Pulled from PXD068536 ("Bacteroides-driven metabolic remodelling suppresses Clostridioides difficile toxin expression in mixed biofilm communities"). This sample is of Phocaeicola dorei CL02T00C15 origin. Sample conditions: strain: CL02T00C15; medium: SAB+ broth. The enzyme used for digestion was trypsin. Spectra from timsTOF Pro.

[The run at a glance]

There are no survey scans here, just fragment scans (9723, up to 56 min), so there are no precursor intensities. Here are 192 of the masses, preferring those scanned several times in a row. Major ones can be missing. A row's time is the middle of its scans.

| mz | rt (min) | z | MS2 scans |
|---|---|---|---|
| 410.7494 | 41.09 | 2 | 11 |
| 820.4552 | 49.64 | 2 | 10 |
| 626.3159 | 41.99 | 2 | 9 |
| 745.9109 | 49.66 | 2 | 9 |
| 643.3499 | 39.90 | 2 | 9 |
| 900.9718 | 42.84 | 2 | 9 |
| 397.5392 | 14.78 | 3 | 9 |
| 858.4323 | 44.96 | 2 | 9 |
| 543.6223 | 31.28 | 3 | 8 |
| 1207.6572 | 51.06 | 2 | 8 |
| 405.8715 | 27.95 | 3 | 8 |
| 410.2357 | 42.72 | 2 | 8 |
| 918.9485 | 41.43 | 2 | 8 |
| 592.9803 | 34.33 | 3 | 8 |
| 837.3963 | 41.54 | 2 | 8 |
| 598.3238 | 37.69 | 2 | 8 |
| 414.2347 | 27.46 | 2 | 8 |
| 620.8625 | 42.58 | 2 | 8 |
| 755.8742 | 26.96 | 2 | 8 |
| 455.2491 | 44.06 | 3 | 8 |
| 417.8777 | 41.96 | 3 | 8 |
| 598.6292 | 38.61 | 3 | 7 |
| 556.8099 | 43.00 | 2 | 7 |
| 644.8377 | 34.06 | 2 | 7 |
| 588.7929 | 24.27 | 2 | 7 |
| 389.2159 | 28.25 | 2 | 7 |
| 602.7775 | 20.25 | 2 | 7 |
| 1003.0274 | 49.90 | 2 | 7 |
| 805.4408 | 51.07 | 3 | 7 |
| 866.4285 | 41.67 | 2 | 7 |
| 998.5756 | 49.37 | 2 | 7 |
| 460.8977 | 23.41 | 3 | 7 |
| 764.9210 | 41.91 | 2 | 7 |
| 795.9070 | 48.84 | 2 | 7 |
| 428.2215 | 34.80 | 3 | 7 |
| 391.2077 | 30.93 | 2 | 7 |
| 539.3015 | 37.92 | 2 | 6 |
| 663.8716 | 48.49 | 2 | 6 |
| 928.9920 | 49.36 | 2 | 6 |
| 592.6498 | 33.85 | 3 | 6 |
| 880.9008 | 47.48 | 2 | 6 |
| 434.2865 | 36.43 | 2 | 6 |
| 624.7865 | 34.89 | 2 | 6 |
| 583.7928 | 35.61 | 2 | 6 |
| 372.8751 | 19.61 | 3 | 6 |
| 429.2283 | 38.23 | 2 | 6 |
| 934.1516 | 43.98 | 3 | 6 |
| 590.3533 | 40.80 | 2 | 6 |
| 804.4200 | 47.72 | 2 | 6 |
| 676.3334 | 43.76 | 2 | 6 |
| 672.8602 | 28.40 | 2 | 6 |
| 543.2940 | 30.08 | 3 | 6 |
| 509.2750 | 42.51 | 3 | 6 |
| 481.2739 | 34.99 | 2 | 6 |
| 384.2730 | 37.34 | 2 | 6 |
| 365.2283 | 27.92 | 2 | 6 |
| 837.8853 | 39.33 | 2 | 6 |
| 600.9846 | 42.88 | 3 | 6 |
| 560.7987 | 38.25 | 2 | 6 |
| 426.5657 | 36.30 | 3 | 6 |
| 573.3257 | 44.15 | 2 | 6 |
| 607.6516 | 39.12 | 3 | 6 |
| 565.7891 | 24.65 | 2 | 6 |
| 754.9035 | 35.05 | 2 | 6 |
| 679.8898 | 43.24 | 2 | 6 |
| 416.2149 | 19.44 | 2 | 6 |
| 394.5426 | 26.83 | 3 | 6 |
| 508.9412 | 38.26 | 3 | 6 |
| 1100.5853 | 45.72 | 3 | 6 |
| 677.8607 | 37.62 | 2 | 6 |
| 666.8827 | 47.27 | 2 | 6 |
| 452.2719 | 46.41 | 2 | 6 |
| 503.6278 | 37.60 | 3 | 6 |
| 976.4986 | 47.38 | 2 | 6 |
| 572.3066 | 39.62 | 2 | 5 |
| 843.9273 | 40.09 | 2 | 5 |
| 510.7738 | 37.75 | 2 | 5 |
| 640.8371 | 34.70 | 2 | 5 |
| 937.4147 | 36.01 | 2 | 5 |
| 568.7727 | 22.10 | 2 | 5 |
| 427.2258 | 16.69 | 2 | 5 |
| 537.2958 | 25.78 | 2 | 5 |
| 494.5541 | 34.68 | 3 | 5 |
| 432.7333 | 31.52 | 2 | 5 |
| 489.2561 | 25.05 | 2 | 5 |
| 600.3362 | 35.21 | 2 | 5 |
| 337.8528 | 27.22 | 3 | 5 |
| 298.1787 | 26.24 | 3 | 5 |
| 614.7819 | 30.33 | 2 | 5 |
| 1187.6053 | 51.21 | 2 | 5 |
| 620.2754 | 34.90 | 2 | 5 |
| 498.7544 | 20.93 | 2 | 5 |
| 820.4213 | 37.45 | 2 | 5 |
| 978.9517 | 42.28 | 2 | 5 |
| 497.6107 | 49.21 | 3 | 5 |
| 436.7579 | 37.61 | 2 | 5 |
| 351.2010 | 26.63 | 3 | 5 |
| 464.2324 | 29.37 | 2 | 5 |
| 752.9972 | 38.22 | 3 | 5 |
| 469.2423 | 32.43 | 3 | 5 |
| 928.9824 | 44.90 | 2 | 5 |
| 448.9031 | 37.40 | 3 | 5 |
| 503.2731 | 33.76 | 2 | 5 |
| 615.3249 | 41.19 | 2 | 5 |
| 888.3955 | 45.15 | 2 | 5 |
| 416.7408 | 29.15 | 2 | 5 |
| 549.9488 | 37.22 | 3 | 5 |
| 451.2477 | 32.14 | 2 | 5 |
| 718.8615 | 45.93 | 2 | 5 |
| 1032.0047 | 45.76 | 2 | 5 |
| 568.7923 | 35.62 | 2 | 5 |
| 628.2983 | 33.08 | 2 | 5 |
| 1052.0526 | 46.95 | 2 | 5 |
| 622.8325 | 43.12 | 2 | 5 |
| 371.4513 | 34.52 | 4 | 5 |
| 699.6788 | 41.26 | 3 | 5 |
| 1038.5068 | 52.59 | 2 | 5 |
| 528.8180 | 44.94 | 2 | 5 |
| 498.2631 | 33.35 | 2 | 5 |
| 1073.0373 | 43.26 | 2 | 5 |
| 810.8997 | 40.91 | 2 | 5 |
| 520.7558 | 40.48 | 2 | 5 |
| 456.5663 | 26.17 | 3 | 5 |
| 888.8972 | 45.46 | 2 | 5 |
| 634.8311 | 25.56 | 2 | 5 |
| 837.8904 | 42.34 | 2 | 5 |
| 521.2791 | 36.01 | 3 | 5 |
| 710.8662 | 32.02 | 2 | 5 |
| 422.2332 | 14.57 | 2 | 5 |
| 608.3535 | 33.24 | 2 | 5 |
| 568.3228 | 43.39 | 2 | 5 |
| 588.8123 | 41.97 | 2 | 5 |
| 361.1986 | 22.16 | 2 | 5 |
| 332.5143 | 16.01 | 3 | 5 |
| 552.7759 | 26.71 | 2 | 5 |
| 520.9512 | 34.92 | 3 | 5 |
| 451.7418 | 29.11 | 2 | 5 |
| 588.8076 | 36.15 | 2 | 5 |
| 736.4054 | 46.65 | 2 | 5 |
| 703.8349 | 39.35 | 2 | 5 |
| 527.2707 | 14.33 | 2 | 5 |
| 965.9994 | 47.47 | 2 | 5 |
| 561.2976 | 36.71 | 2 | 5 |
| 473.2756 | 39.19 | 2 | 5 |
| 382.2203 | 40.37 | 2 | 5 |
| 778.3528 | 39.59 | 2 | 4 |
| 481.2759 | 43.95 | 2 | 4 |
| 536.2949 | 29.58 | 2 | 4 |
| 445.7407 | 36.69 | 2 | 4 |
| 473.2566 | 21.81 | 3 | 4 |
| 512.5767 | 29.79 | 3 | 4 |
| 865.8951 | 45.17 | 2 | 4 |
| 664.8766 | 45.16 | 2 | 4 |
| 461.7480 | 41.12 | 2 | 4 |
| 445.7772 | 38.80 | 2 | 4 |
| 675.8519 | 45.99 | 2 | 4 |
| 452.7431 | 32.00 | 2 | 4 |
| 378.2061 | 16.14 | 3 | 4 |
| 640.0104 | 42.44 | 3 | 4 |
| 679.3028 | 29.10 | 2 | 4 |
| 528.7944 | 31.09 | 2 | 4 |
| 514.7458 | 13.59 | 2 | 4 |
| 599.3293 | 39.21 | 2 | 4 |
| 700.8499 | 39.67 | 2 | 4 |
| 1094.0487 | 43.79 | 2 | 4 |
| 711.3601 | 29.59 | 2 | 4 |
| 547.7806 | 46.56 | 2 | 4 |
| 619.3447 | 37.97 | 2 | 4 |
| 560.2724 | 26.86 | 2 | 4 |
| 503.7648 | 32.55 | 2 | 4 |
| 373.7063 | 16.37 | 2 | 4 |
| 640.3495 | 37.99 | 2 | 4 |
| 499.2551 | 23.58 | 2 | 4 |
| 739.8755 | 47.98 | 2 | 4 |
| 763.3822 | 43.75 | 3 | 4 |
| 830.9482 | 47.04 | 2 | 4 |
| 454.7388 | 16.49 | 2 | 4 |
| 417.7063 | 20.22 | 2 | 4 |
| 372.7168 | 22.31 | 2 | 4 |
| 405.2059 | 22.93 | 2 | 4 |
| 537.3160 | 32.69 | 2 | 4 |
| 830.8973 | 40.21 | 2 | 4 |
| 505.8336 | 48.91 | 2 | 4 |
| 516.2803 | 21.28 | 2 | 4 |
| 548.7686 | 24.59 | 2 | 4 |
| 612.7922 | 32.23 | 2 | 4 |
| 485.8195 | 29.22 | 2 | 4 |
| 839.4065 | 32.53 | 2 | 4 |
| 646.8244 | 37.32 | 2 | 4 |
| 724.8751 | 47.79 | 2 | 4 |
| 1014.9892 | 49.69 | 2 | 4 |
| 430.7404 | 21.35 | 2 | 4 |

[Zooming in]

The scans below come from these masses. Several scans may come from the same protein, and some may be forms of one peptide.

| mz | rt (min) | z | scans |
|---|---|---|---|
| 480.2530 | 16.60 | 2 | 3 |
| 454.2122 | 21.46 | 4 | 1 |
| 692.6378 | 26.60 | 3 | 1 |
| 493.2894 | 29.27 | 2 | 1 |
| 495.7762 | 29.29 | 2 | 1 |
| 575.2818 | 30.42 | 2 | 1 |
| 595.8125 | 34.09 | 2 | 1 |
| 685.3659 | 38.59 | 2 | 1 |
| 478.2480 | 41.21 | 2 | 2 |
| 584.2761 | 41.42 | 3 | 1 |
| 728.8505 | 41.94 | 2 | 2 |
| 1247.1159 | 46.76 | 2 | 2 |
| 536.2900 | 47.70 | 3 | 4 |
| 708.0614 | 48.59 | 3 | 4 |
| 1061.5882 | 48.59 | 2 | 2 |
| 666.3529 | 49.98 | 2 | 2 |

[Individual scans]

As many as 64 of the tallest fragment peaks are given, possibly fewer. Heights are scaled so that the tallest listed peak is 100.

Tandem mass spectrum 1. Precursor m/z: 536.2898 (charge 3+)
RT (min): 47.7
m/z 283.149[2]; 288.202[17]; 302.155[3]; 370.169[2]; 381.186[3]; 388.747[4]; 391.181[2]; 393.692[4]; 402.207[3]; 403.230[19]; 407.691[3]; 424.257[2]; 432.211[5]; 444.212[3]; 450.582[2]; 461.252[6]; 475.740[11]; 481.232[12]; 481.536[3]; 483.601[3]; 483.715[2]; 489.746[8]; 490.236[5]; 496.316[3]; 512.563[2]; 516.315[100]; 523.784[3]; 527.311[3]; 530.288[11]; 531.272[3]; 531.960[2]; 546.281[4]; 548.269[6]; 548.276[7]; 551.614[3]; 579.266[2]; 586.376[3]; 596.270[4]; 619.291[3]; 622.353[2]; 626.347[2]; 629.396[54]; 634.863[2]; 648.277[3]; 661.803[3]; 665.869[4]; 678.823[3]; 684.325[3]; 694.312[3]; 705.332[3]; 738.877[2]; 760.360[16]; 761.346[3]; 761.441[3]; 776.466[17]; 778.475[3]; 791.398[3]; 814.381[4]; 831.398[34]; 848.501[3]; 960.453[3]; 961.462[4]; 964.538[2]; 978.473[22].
Rank 1: FKGQSPDAFILDLR (prob. 99%)
Peak assignments:
288.202  y2
370.169  internal-GQSP
403.230  y3
407.691  b8-NH3²⁺
424.257  y7²⁺
461.252  b4
481.232  b9-NH3²⁺
489.746  b9²⁺
516.315  y4
530.288  y9²⁺
546.281  b10²⁺
548.276  b5
629.396  y5
760.360  b7
776.466  y6
814.381  b8-NH3
831.398  b8
960.453  b9-H2O
978.473  b9

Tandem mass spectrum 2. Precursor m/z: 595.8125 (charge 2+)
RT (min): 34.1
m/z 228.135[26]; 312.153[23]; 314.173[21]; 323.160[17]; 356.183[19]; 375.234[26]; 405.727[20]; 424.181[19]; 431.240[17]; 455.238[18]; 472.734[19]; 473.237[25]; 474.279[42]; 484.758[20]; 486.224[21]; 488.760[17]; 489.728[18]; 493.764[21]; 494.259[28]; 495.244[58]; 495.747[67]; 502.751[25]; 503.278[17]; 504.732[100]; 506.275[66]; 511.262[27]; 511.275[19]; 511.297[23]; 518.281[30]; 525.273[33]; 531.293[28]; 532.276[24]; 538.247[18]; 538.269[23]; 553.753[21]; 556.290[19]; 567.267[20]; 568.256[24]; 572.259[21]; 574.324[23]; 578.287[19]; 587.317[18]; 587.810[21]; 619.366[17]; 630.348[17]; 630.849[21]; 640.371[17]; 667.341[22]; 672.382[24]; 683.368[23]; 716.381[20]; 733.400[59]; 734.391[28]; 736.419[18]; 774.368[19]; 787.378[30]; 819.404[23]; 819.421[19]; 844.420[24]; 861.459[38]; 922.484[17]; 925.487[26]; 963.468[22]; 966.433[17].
Rank 1: ETVQNIMVTR (prob. 99%)
Peak assignments:
312.153  b3-H2O
375.234  y3
431.240  y7²⁺
506.275  y4
531.293  y9²⁺
572.259  b5
619.366  y5
667.341  b6-H2O
716.381  y6-NH3
733.400  y6
844.420  y7-NH3
861.459  y7

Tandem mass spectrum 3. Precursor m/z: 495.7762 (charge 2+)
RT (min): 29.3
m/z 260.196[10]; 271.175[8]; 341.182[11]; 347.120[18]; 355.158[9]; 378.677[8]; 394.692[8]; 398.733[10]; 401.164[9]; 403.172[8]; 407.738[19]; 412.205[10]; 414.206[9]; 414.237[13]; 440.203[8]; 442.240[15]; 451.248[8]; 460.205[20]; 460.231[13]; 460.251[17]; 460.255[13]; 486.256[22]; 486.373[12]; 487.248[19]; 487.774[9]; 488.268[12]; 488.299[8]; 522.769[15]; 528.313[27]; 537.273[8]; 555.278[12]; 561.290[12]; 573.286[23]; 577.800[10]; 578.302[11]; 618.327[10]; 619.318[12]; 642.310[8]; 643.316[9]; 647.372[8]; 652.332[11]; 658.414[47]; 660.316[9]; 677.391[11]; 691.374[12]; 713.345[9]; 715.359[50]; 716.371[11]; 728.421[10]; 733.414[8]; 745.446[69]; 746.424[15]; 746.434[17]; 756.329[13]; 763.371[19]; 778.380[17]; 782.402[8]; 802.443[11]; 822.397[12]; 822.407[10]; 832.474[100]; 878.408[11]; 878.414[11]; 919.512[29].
Rank 1: ASSSGDIIIK (prob. 99%)
Peak assignments:
260.196  y2
347.120  internal-SSGD
407.738  y8-H2O²⁺
451.248  y9-H2O²⁺
460.255  y9²⁺
486.373  y4
658.414  y6
713.345  b8-H2O
728.421  y7-NH3
745.446  y7
832.474  y8
919.512  y9

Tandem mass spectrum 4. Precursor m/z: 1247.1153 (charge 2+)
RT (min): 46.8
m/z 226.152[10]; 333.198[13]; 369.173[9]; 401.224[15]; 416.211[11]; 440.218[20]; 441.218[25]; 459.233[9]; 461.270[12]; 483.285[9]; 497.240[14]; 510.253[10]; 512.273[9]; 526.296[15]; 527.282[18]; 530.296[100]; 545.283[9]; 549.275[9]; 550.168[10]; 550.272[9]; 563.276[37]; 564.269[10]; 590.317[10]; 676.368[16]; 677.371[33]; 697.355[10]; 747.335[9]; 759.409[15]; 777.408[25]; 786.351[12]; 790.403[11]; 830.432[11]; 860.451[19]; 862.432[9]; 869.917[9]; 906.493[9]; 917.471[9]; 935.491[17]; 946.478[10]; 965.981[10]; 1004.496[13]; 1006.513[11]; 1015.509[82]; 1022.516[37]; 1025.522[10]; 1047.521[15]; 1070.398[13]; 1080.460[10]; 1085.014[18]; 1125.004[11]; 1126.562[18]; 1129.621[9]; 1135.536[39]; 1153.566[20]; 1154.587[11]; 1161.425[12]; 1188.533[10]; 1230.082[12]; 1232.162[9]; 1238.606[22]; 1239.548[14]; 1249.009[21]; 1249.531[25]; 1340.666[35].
Rank 1: NTIAYITTGSMPDLPQAEEQVSK (prob. 99%)
Peak assignments:
461.270  y4
563.276  b5
590.317  y5
676.368  b6
759.409  b7-H2O
777.408  b7
790.403  y7
860.451  b8-H2O
917.471  b9-H2O
935.491  b9
965.981  y18²⁺
1004.496  b10-H2O
1015.509  y9
1022.516  b10
1047.521  y19²⁺
1135.536  b11-H2O
1153.566  b11
1238.606  precursor-NH3²⁺
1340.666  y12

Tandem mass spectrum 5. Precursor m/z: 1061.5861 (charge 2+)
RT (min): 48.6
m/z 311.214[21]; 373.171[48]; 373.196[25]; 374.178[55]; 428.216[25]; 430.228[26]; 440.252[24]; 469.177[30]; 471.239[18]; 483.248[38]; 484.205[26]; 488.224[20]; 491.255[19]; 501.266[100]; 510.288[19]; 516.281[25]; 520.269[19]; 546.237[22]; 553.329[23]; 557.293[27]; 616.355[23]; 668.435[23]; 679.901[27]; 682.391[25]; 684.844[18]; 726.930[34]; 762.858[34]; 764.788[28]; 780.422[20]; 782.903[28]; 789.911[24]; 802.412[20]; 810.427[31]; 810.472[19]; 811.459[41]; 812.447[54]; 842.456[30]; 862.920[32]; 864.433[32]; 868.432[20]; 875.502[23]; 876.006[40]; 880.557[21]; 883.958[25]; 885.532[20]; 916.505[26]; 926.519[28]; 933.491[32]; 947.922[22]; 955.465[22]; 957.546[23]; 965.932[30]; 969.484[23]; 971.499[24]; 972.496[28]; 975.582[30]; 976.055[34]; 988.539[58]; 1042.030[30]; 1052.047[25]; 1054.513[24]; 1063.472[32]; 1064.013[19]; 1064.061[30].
Rank 1: GDVTKPVIDLIEPEEGAVLK (prob. 90%)
Peak assignments:
373.171  b4
483.248  b5-H2O
484.205  internal-PEEGA
501.266  b5
616.355  y6
810.472  b8
811.459  y15²⁺
842.456  y8
875.502  y16²⁺
876.006  y16²⁺ 13C
971.499  y9
972.496  y9 13C
988.539  b19²⁺

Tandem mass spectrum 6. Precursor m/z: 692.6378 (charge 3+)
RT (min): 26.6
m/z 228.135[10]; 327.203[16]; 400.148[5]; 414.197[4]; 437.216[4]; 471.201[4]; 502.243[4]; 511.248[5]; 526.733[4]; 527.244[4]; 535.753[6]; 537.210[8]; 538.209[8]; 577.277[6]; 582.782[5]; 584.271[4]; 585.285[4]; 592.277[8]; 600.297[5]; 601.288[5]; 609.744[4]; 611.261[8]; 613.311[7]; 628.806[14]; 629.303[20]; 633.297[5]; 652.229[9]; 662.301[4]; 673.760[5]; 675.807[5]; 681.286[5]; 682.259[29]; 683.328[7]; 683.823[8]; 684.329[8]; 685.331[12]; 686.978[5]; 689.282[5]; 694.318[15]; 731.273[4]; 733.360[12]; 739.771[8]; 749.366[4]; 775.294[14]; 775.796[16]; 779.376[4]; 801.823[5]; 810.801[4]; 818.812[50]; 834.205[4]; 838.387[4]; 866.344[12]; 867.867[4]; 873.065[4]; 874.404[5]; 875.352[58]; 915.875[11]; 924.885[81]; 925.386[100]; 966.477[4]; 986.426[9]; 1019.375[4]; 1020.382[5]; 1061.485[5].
Rank 1: NIVLSADGGTETEHDHDHE (prob. 99%)
Peak assignments:
228.135  b2
327.203  b3
400.148  y3
537.210  y4
652.229  y5
682.259  y12²⁺
739.771  y13²⁺
775.294  y14²⁺
775.796  y14²⁺ 13C
818.812  y15²⁺
866.344  y16-H2O²⁺
875.352  y16²⁺
915.875  y17-H2O²⁺
924.885  y17²⁺
925.386  y17²⁺ 13C
1019.375  y8
1020.382  y8 13C

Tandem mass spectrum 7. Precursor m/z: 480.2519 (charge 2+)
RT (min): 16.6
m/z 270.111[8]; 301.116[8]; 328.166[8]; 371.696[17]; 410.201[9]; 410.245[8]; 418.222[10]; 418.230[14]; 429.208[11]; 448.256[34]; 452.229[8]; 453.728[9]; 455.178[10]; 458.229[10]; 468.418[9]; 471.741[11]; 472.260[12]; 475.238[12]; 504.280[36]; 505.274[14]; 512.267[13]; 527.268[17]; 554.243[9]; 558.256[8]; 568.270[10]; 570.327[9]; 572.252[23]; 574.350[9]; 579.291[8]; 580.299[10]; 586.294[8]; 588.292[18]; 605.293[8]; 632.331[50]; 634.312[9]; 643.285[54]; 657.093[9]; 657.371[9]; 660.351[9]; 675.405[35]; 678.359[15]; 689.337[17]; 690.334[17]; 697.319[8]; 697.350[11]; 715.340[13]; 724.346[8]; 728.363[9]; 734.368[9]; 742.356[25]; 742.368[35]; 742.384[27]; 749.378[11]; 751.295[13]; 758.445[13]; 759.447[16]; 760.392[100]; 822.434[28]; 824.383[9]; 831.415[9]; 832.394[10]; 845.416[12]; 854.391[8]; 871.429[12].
Rank 1: AQQQSEIR (prob. 90%)
Peak assignments:
328.166  b3
371.696  y6-H2O²⁺
471.741  precursor-NH3²⁺
504.280  y4
632.331  y5
742.384  y6-H2O
760.392  y6
871.429  y7-NH3

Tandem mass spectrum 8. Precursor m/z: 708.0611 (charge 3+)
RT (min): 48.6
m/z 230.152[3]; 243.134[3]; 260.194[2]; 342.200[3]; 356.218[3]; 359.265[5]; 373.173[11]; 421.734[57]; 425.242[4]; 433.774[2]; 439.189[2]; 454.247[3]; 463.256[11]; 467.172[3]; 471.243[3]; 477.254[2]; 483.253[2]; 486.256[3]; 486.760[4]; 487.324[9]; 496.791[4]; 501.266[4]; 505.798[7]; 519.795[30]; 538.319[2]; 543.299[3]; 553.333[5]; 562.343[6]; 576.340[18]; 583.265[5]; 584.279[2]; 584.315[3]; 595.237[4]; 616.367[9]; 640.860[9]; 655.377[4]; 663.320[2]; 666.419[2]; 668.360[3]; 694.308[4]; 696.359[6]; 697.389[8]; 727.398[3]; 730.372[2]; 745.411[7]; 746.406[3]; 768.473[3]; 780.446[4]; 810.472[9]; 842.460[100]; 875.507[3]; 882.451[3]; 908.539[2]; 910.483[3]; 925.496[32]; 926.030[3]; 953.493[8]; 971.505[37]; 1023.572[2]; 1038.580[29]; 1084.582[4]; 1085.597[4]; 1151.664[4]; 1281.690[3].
The same neutral mass as scan 5, in a different charge state and at about the same time. Shared peaks include that scan's b4, b5, b8, y6, y8, y9 and y16²⁺.
Rank 1: GDVTKPVIDLIEPEEGAVLK (prob. 99%)
Peak assignments:
230.152  internal-TK
243.134  internal-IE
260.194  y2
342.200  internal-IDL
356.218  internal-LIE
359.265  y3
373.173  b4
421.734  y8²⁺
425.242  internal-PVID
454.247  b9-H2O²⁺
463.256  b9²⁺
471.243  internal-DLIE
477.254  y9-H2O²⁺
483.253  b5-H2O
486.256  y9²⁺
486.760  y9²⁺ 13C
487.324  y5
501.266  b5
519.795  b10²⁺
538.319  internal-PVIDL
576.340  b11²⁺
616.367  y6
640.860  b12²⁺
697.389  b7
727.398  y7-H2O
745.411  y7
810.472  b8
842.460  y8
875.507  y16²⁺
882.451  b17²⁺
925.496  b9
926.030  y17²⁺
953.493  y9-H2O
971.505  y9
1038.580  b10
1084.582  y10
1151.664  b11

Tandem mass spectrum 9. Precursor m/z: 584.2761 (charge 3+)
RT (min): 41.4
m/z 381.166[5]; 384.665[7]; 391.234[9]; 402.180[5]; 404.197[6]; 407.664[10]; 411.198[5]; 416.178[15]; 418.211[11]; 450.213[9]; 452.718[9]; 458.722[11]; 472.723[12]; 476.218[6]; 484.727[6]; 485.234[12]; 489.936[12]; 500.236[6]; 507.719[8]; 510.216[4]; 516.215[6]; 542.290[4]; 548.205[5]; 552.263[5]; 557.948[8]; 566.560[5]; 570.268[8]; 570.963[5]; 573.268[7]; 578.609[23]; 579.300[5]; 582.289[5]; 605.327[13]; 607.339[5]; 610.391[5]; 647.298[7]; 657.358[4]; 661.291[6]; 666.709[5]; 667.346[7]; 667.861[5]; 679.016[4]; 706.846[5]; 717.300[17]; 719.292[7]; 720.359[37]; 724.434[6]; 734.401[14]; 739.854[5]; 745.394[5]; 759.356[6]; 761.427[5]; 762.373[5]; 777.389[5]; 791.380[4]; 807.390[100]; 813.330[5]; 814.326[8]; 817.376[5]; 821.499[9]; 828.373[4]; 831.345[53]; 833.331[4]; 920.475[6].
Rank 1: GVHFEM[Oxidation]NLSDDVMLK (prob. 99%)
Peak assignments:
391.234  y3
404.197  y7²⁺
407.664  b7-NH3²⁺
416.178  b7²⁺
472.723  b8²⁺
507.719  b9-NH3²⁺
552.263  b5-H2O
570.268  b5
605.327  y5
647.298  y11-NH3²⁺
717.300  b6
720.359  y6
807.390  y7
813.330  b7-H2O
814.326  b7-NH3
831.345  b7
920.475  y8

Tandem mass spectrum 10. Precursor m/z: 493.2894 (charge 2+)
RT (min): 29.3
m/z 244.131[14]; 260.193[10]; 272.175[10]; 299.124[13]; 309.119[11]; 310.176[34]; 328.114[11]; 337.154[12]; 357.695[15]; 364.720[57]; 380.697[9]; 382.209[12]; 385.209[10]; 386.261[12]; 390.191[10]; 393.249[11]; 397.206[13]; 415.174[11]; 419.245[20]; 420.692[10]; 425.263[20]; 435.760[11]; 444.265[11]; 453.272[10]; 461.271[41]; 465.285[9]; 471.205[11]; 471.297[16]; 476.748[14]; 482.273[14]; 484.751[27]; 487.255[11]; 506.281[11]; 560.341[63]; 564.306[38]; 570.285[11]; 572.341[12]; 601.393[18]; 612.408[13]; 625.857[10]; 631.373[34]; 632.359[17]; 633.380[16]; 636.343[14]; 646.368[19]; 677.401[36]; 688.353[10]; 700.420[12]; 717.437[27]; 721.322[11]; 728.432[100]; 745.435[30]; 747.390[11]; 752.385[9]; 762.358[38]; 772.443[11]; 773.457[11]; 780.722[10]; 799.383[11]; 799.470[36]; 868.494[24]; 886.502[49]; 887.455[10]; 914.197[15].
Rank 1: VSAPAVNSLK (prob. 99%)
Peak assignments:
364.720  y7²⁺
382.209  internal-PAVN
461.271  y4
560.341  y5
631.373  y6
728.432  y7
799.470  y8
868.494  y9-H2O
886.502  y9

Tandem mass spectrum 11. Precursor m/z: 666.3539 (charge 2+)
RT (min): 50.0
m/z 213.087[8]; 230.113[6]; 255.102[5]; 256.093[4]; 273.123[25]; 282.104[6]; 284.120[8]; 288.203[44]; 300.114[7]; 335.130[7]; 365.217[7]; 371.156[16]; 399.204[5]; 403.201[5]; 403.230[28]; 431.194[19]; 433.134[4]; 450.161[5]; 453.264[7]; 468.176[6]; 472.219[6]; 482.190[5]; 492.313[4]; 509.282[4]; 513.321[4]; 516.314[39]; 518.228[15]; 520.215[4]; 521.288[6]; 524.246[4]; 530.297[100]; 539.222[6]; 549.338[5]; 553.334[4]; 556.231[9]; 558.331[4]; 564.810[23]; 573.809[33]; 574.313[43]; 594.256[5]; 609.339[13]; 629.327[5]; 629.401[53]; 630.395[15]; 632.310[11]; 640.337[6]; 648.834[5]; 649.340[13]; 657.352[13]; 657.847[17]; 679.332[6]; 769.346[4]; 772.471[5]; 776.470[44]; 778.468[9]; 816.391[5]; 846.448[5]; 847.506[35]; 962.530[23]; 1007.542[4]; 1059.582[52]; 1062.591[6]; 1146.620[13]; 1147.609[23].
Compared with scan 1, this peptide measures about 275.15 Da lighter. The peaks in common include that scan's y2, y3, y4, y5, y6 and y9²⁺. Shifted by that mass: that scan's b5 to 273.123 (b3 here), b8 to 556.231 (b6 here).
Rank 1: GQSPDAFILDLR (prob. 99%)
Peak assignments:
213.087  internal-PD
256.093  b3-NH3
273.123  b3
288.203  y2
371.156  internal-SPDA
403.230  y3
431.194  internal-PDAF
468.176  b5-NH3
516.314  y4
521.288  y9-H2O²⁺
530.297  y9²⁺
556.231  b6
564.810  y10-H2O²⁺
573.809  y10²⁺
574.313  y10²⁺ 13C
629.327  y11-NH3²⁺
629.401  y5
657.352  precursor-H2O²⁺
657.847  precursor-NH3²⁺
776.470  y6
816.391  b8
847.506  y7
962.530  y8
1059.582  y9
1146.620  y10

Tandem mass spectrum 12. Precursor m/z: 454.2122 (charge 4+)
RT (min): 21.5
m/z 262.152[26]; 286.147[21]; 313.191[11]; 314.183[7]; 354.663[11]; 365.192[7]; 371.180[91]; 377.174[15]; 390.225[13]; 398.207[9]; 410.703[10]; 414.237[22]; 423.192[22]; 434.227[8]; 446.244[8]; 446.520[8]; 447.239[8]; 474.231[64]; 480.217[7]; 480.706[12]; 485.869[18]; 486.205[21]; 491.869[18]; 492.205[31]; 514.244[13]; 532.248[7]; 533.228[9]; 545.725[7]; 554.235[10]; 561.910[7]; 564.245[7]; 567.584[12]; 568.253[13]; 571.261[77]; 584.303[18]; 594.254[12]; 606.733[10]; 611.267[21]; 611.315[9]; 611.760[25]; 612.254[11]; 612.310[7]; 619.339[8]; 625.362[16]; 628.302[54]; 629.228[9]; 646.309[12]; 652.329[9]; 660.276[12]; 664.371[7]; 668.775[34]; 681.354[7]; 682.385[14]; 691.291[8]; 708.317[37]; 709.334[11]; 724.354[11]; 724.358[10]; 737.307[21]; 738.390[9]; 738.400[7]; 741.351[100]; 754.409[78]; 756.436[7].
Rank 1: INIHN[Deamidated]NFDHHGHDSR (prob. 55%); or INIHNN[Deamidated]FDHHGHDSR (prob. 35%); or INIHNNFDHHGHDSR as its M+1 isotope (prob. 5%)
Peak assignments under the best match:
262.152  y2
354.663  y6²⁺
365.192  internal-NIH
377.174  y3
423.192  y7²⁺
480.706  y8²⁺
491.869  y12³⁺
492.205  y12³⁺ 13C
514.244  y4
545.725  y9-NH3²⁺
554.235  y9²⁺
567.584  y14³⁺
571.261  y5
611.267  y10²⁺
668.775  y11²⁺
691.291  y6-NH3
708.317  y6
737.307  y12²⁺

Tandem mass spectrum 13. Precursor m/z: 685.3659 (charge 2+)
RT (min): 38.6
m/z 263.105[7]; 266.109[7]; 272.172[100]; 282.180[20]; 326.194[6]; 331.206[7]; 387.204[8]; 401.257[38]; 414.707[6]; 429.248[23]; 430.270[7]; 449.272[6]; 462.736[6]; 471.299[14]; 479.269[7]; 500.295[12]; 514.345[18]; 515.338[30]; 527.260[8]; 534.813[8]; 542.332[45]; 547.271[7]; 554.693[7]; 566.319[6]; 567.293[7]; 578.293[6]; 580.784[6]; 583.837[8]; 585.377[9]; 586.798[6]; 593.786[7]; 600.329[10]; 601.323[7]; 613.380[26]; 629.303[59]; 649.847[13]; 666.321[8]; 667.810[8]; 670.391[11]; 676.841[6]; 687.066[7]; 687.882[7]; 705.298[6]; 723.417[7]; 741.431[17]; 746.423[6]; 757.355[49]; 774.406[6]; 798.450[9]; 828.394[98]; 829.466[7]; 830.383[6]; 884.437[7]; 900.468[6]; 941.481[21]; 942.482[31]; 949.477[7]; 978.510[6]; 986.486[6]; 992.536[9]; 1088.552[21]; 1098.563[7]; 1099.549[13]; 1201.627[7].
Rank 1: APLFIAQGANDPR (prob. 99%)
Peak assignments:
272.172  y2
282.180  b3
387.204  y3
401.257  a4
414.707  y8²⁺
429.248  b4
462.736  y9-NH3²⁺
471.299  internal-PLFI
542.332  b5
585.377  a6
601.323  y11²⁺
613.380  b6
629.303  y6
649.847  y12²⁺
670.391  internal-PLFIAQ
676.841  precursor-NH3²⁺
723.417  b7-H2O
741.431  b7
757.355  y7
798.450  b8
828.394  y8
941.481  y9
1088.552  y10
1098.563  b11
1201.627  y11

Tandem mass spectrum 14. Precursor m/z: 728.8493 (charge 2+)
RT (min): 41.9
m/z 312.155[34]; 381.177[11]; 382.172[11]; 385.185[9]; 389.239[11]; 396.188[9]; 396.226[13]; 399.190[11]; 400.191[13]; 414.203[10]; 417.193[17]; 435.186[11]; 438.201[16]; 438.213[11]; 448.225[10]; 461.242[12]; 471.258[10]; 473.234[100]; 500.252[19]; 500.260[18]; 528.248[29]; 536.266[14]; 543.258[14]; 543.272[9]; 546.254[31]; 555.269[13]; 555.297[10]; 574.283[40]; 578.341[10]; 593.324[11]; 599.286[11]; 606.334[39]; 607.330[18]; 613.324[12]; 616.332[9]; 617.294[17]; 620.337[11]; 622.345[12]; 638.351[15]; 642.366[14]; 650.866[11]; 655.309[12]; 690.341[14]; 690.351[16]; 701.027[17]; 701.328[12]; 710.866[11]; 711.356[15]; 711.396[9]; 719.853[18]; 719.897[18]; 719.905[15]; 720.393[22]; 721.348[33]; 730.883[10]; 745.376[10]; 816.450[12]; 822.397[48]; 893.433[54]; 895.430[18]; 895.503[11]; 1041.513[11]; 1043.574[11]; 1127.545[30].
Rank 1: ETVSFATFTPDNK (prob. 99%)
Peak assignments:
312.155  b3-H2O
399.190  b4-H2O
417.193  b4
438.213  y8-H2O²⁺
473.234  y4
546.254  b5-H2O
555.269  y10-H2O²⁺
574.283  y5
617.294  b6-H2O
721.348  y6
822.397  y7
893.433  y8
1127.545  y10

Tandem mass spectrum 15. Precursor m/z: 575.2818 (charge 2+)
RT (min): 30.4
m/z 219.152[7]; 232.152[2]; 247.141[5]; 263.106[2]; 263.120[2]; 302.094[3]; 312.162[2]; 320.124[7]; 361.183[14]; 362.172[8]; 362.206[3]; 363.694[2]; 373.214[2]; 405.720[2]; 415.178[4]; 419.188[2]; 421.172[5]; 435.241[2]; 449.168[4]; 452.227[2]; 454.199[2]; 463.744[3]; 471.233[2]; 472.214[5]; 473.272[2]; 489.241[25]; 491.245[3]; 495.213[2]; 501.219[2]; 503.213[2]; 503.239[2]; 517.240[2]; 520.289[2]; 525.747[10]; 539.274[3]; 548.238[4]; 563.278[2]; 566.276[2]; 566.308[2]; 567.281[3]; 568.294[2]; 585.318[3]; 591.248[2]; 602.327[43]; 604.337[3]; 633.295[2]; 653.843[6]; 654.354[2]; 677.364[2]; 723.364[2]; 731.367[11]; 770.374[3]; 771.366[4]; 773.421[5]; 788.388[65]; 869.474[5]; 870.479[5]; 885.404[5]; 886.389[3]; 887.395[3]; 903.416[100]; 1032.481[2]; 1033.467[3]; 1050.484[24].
Rank 1: none found

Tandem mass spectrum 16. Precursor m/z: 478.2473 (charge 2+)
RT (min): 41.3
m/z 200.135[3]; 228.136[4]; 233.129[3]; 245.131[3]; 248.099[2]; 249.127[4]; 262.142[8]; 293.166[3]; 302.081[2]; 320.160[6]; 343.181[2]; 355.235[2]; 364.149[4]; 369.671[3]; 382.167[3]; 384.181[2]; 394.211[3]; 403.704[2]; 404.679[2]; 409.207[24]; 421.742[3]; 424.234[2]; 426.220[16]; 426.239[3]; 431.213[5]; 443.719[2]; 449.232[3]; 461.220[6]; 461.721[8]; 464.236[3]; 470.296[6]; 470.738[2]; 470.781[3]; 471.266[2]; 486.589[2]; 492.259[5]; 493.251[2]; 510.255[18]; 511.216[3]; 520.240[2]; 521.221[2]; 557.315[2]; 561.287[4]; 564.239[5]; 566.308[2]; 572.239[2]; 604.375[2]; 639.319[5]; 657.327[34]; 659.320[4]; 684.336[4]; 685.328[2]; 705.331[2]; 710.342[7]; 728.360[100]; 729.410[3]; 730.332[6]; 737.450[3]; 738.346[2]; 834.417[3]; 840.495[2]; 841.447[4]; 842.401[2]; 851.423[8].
Rank 1: NIAFTFDK (prob. 99%)
Peak assignments:
200.135  a2
228.136  b2
262.142  y2
320.160  y5-H2O²⁺
364.149  internal-TFD
409.207  y3
510.255  y4
511.216  internal-FTFD
639.319  y5-H2O
657.327  y5
710.342  y6-H2O
728.360  y6
841.447  y7

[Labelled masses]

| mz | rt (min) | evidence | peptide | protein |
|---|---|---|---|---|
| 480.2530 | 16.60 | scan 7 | AQQQSEIR | rpsR |
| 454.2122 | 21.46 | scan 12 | INIHN[Deamidated]NFDHHGHDSR (modification uncertain) | DUF4625 domain-containing protein (A0AB35C652) |
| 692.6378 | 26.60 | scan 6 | NIVLSADGGTETEHDHDHE | DUF4625 domain-containing protein (A0AB35C652) |
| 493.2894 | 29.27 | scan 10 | VSAPAVNSLK | DUF2807 domain-containing protein (A0A1Y4PSG1) |
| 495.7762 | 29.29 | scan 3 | ASSSGDIIIK | DUF2807 domain-containing protein (A0A1Y4PSG1) |
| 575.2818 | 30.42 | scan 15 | unassigned | - |
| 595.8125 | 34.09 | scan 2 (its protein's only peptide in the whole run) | ETVQNIMVTR | zwf (rests on one peptide) |
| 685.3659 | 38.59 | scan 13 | APLFIAQGANDPR | S9 family peptidase (A0A4R4GAJ1) |
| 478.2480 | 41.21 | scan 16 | NIAFTFDK | DUF4625 domain-containing protein (A0AB35C652) |
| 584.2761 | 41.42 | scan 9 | GVHFEM[Oxidation]NLSDDVMLK | DUF4625 domain-containing protein (A0AB35C652) |
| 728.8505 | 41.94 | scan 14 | ETVSFATFTPDNK | S9 family peptidase (A0A4R4GAJ1) |
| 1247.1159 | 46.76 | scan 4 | NTIAYITTGSMPDLPQAEEQVSK | Peptidase S41 (A0A076IJ99) |
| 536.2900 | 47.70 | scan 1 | FKGQSPDAFILDLR | Peptidase S41 (A0A076IJ99) |
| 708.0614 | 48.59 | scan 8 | GDVTKPVIDLIEPEEGAVLK | DUF4625 domain-containing protein (A0AB35C652) |
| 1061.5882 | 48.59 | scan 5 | GDVTKPVIDLIEPEEGAVLK | DUF4625 domain-containing protein (A0AB35C652) |
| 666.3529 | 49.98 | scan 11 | GQSPDAFILDLR | Peptidase S41 (A0A076IJ99) |

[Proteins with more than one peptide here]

- Scans 1, 4 and 11: 3 peptides of Peptidase S41 (DWW04_19670, A0A076IJ99). These scans cover residues 250-263 and 424-446 of its 465 residues.
- Scans 3 and 10: 2 peptides of DUF2807 domain-containing protein (E1I98_22390, A0A1Y4PSG1). These scans cover residues 107-126 of its 283 residues.
- Scans 5, 6, 8, 9, 12 and 16: 5 peptides of DUF4625 domain-containing protein (KSU80_09380, A0AB35C652). These scans cover residues 29-48, 54-68, 72-86, 92-99 and 146-164 of its 164 residues.
- Scans 13 and 14: 2 peptides of S9 family peptidase (E1I98_13925, A0A4R4GAJ1). These scans cover residues 221-233 and 564-576 of its 631 residues.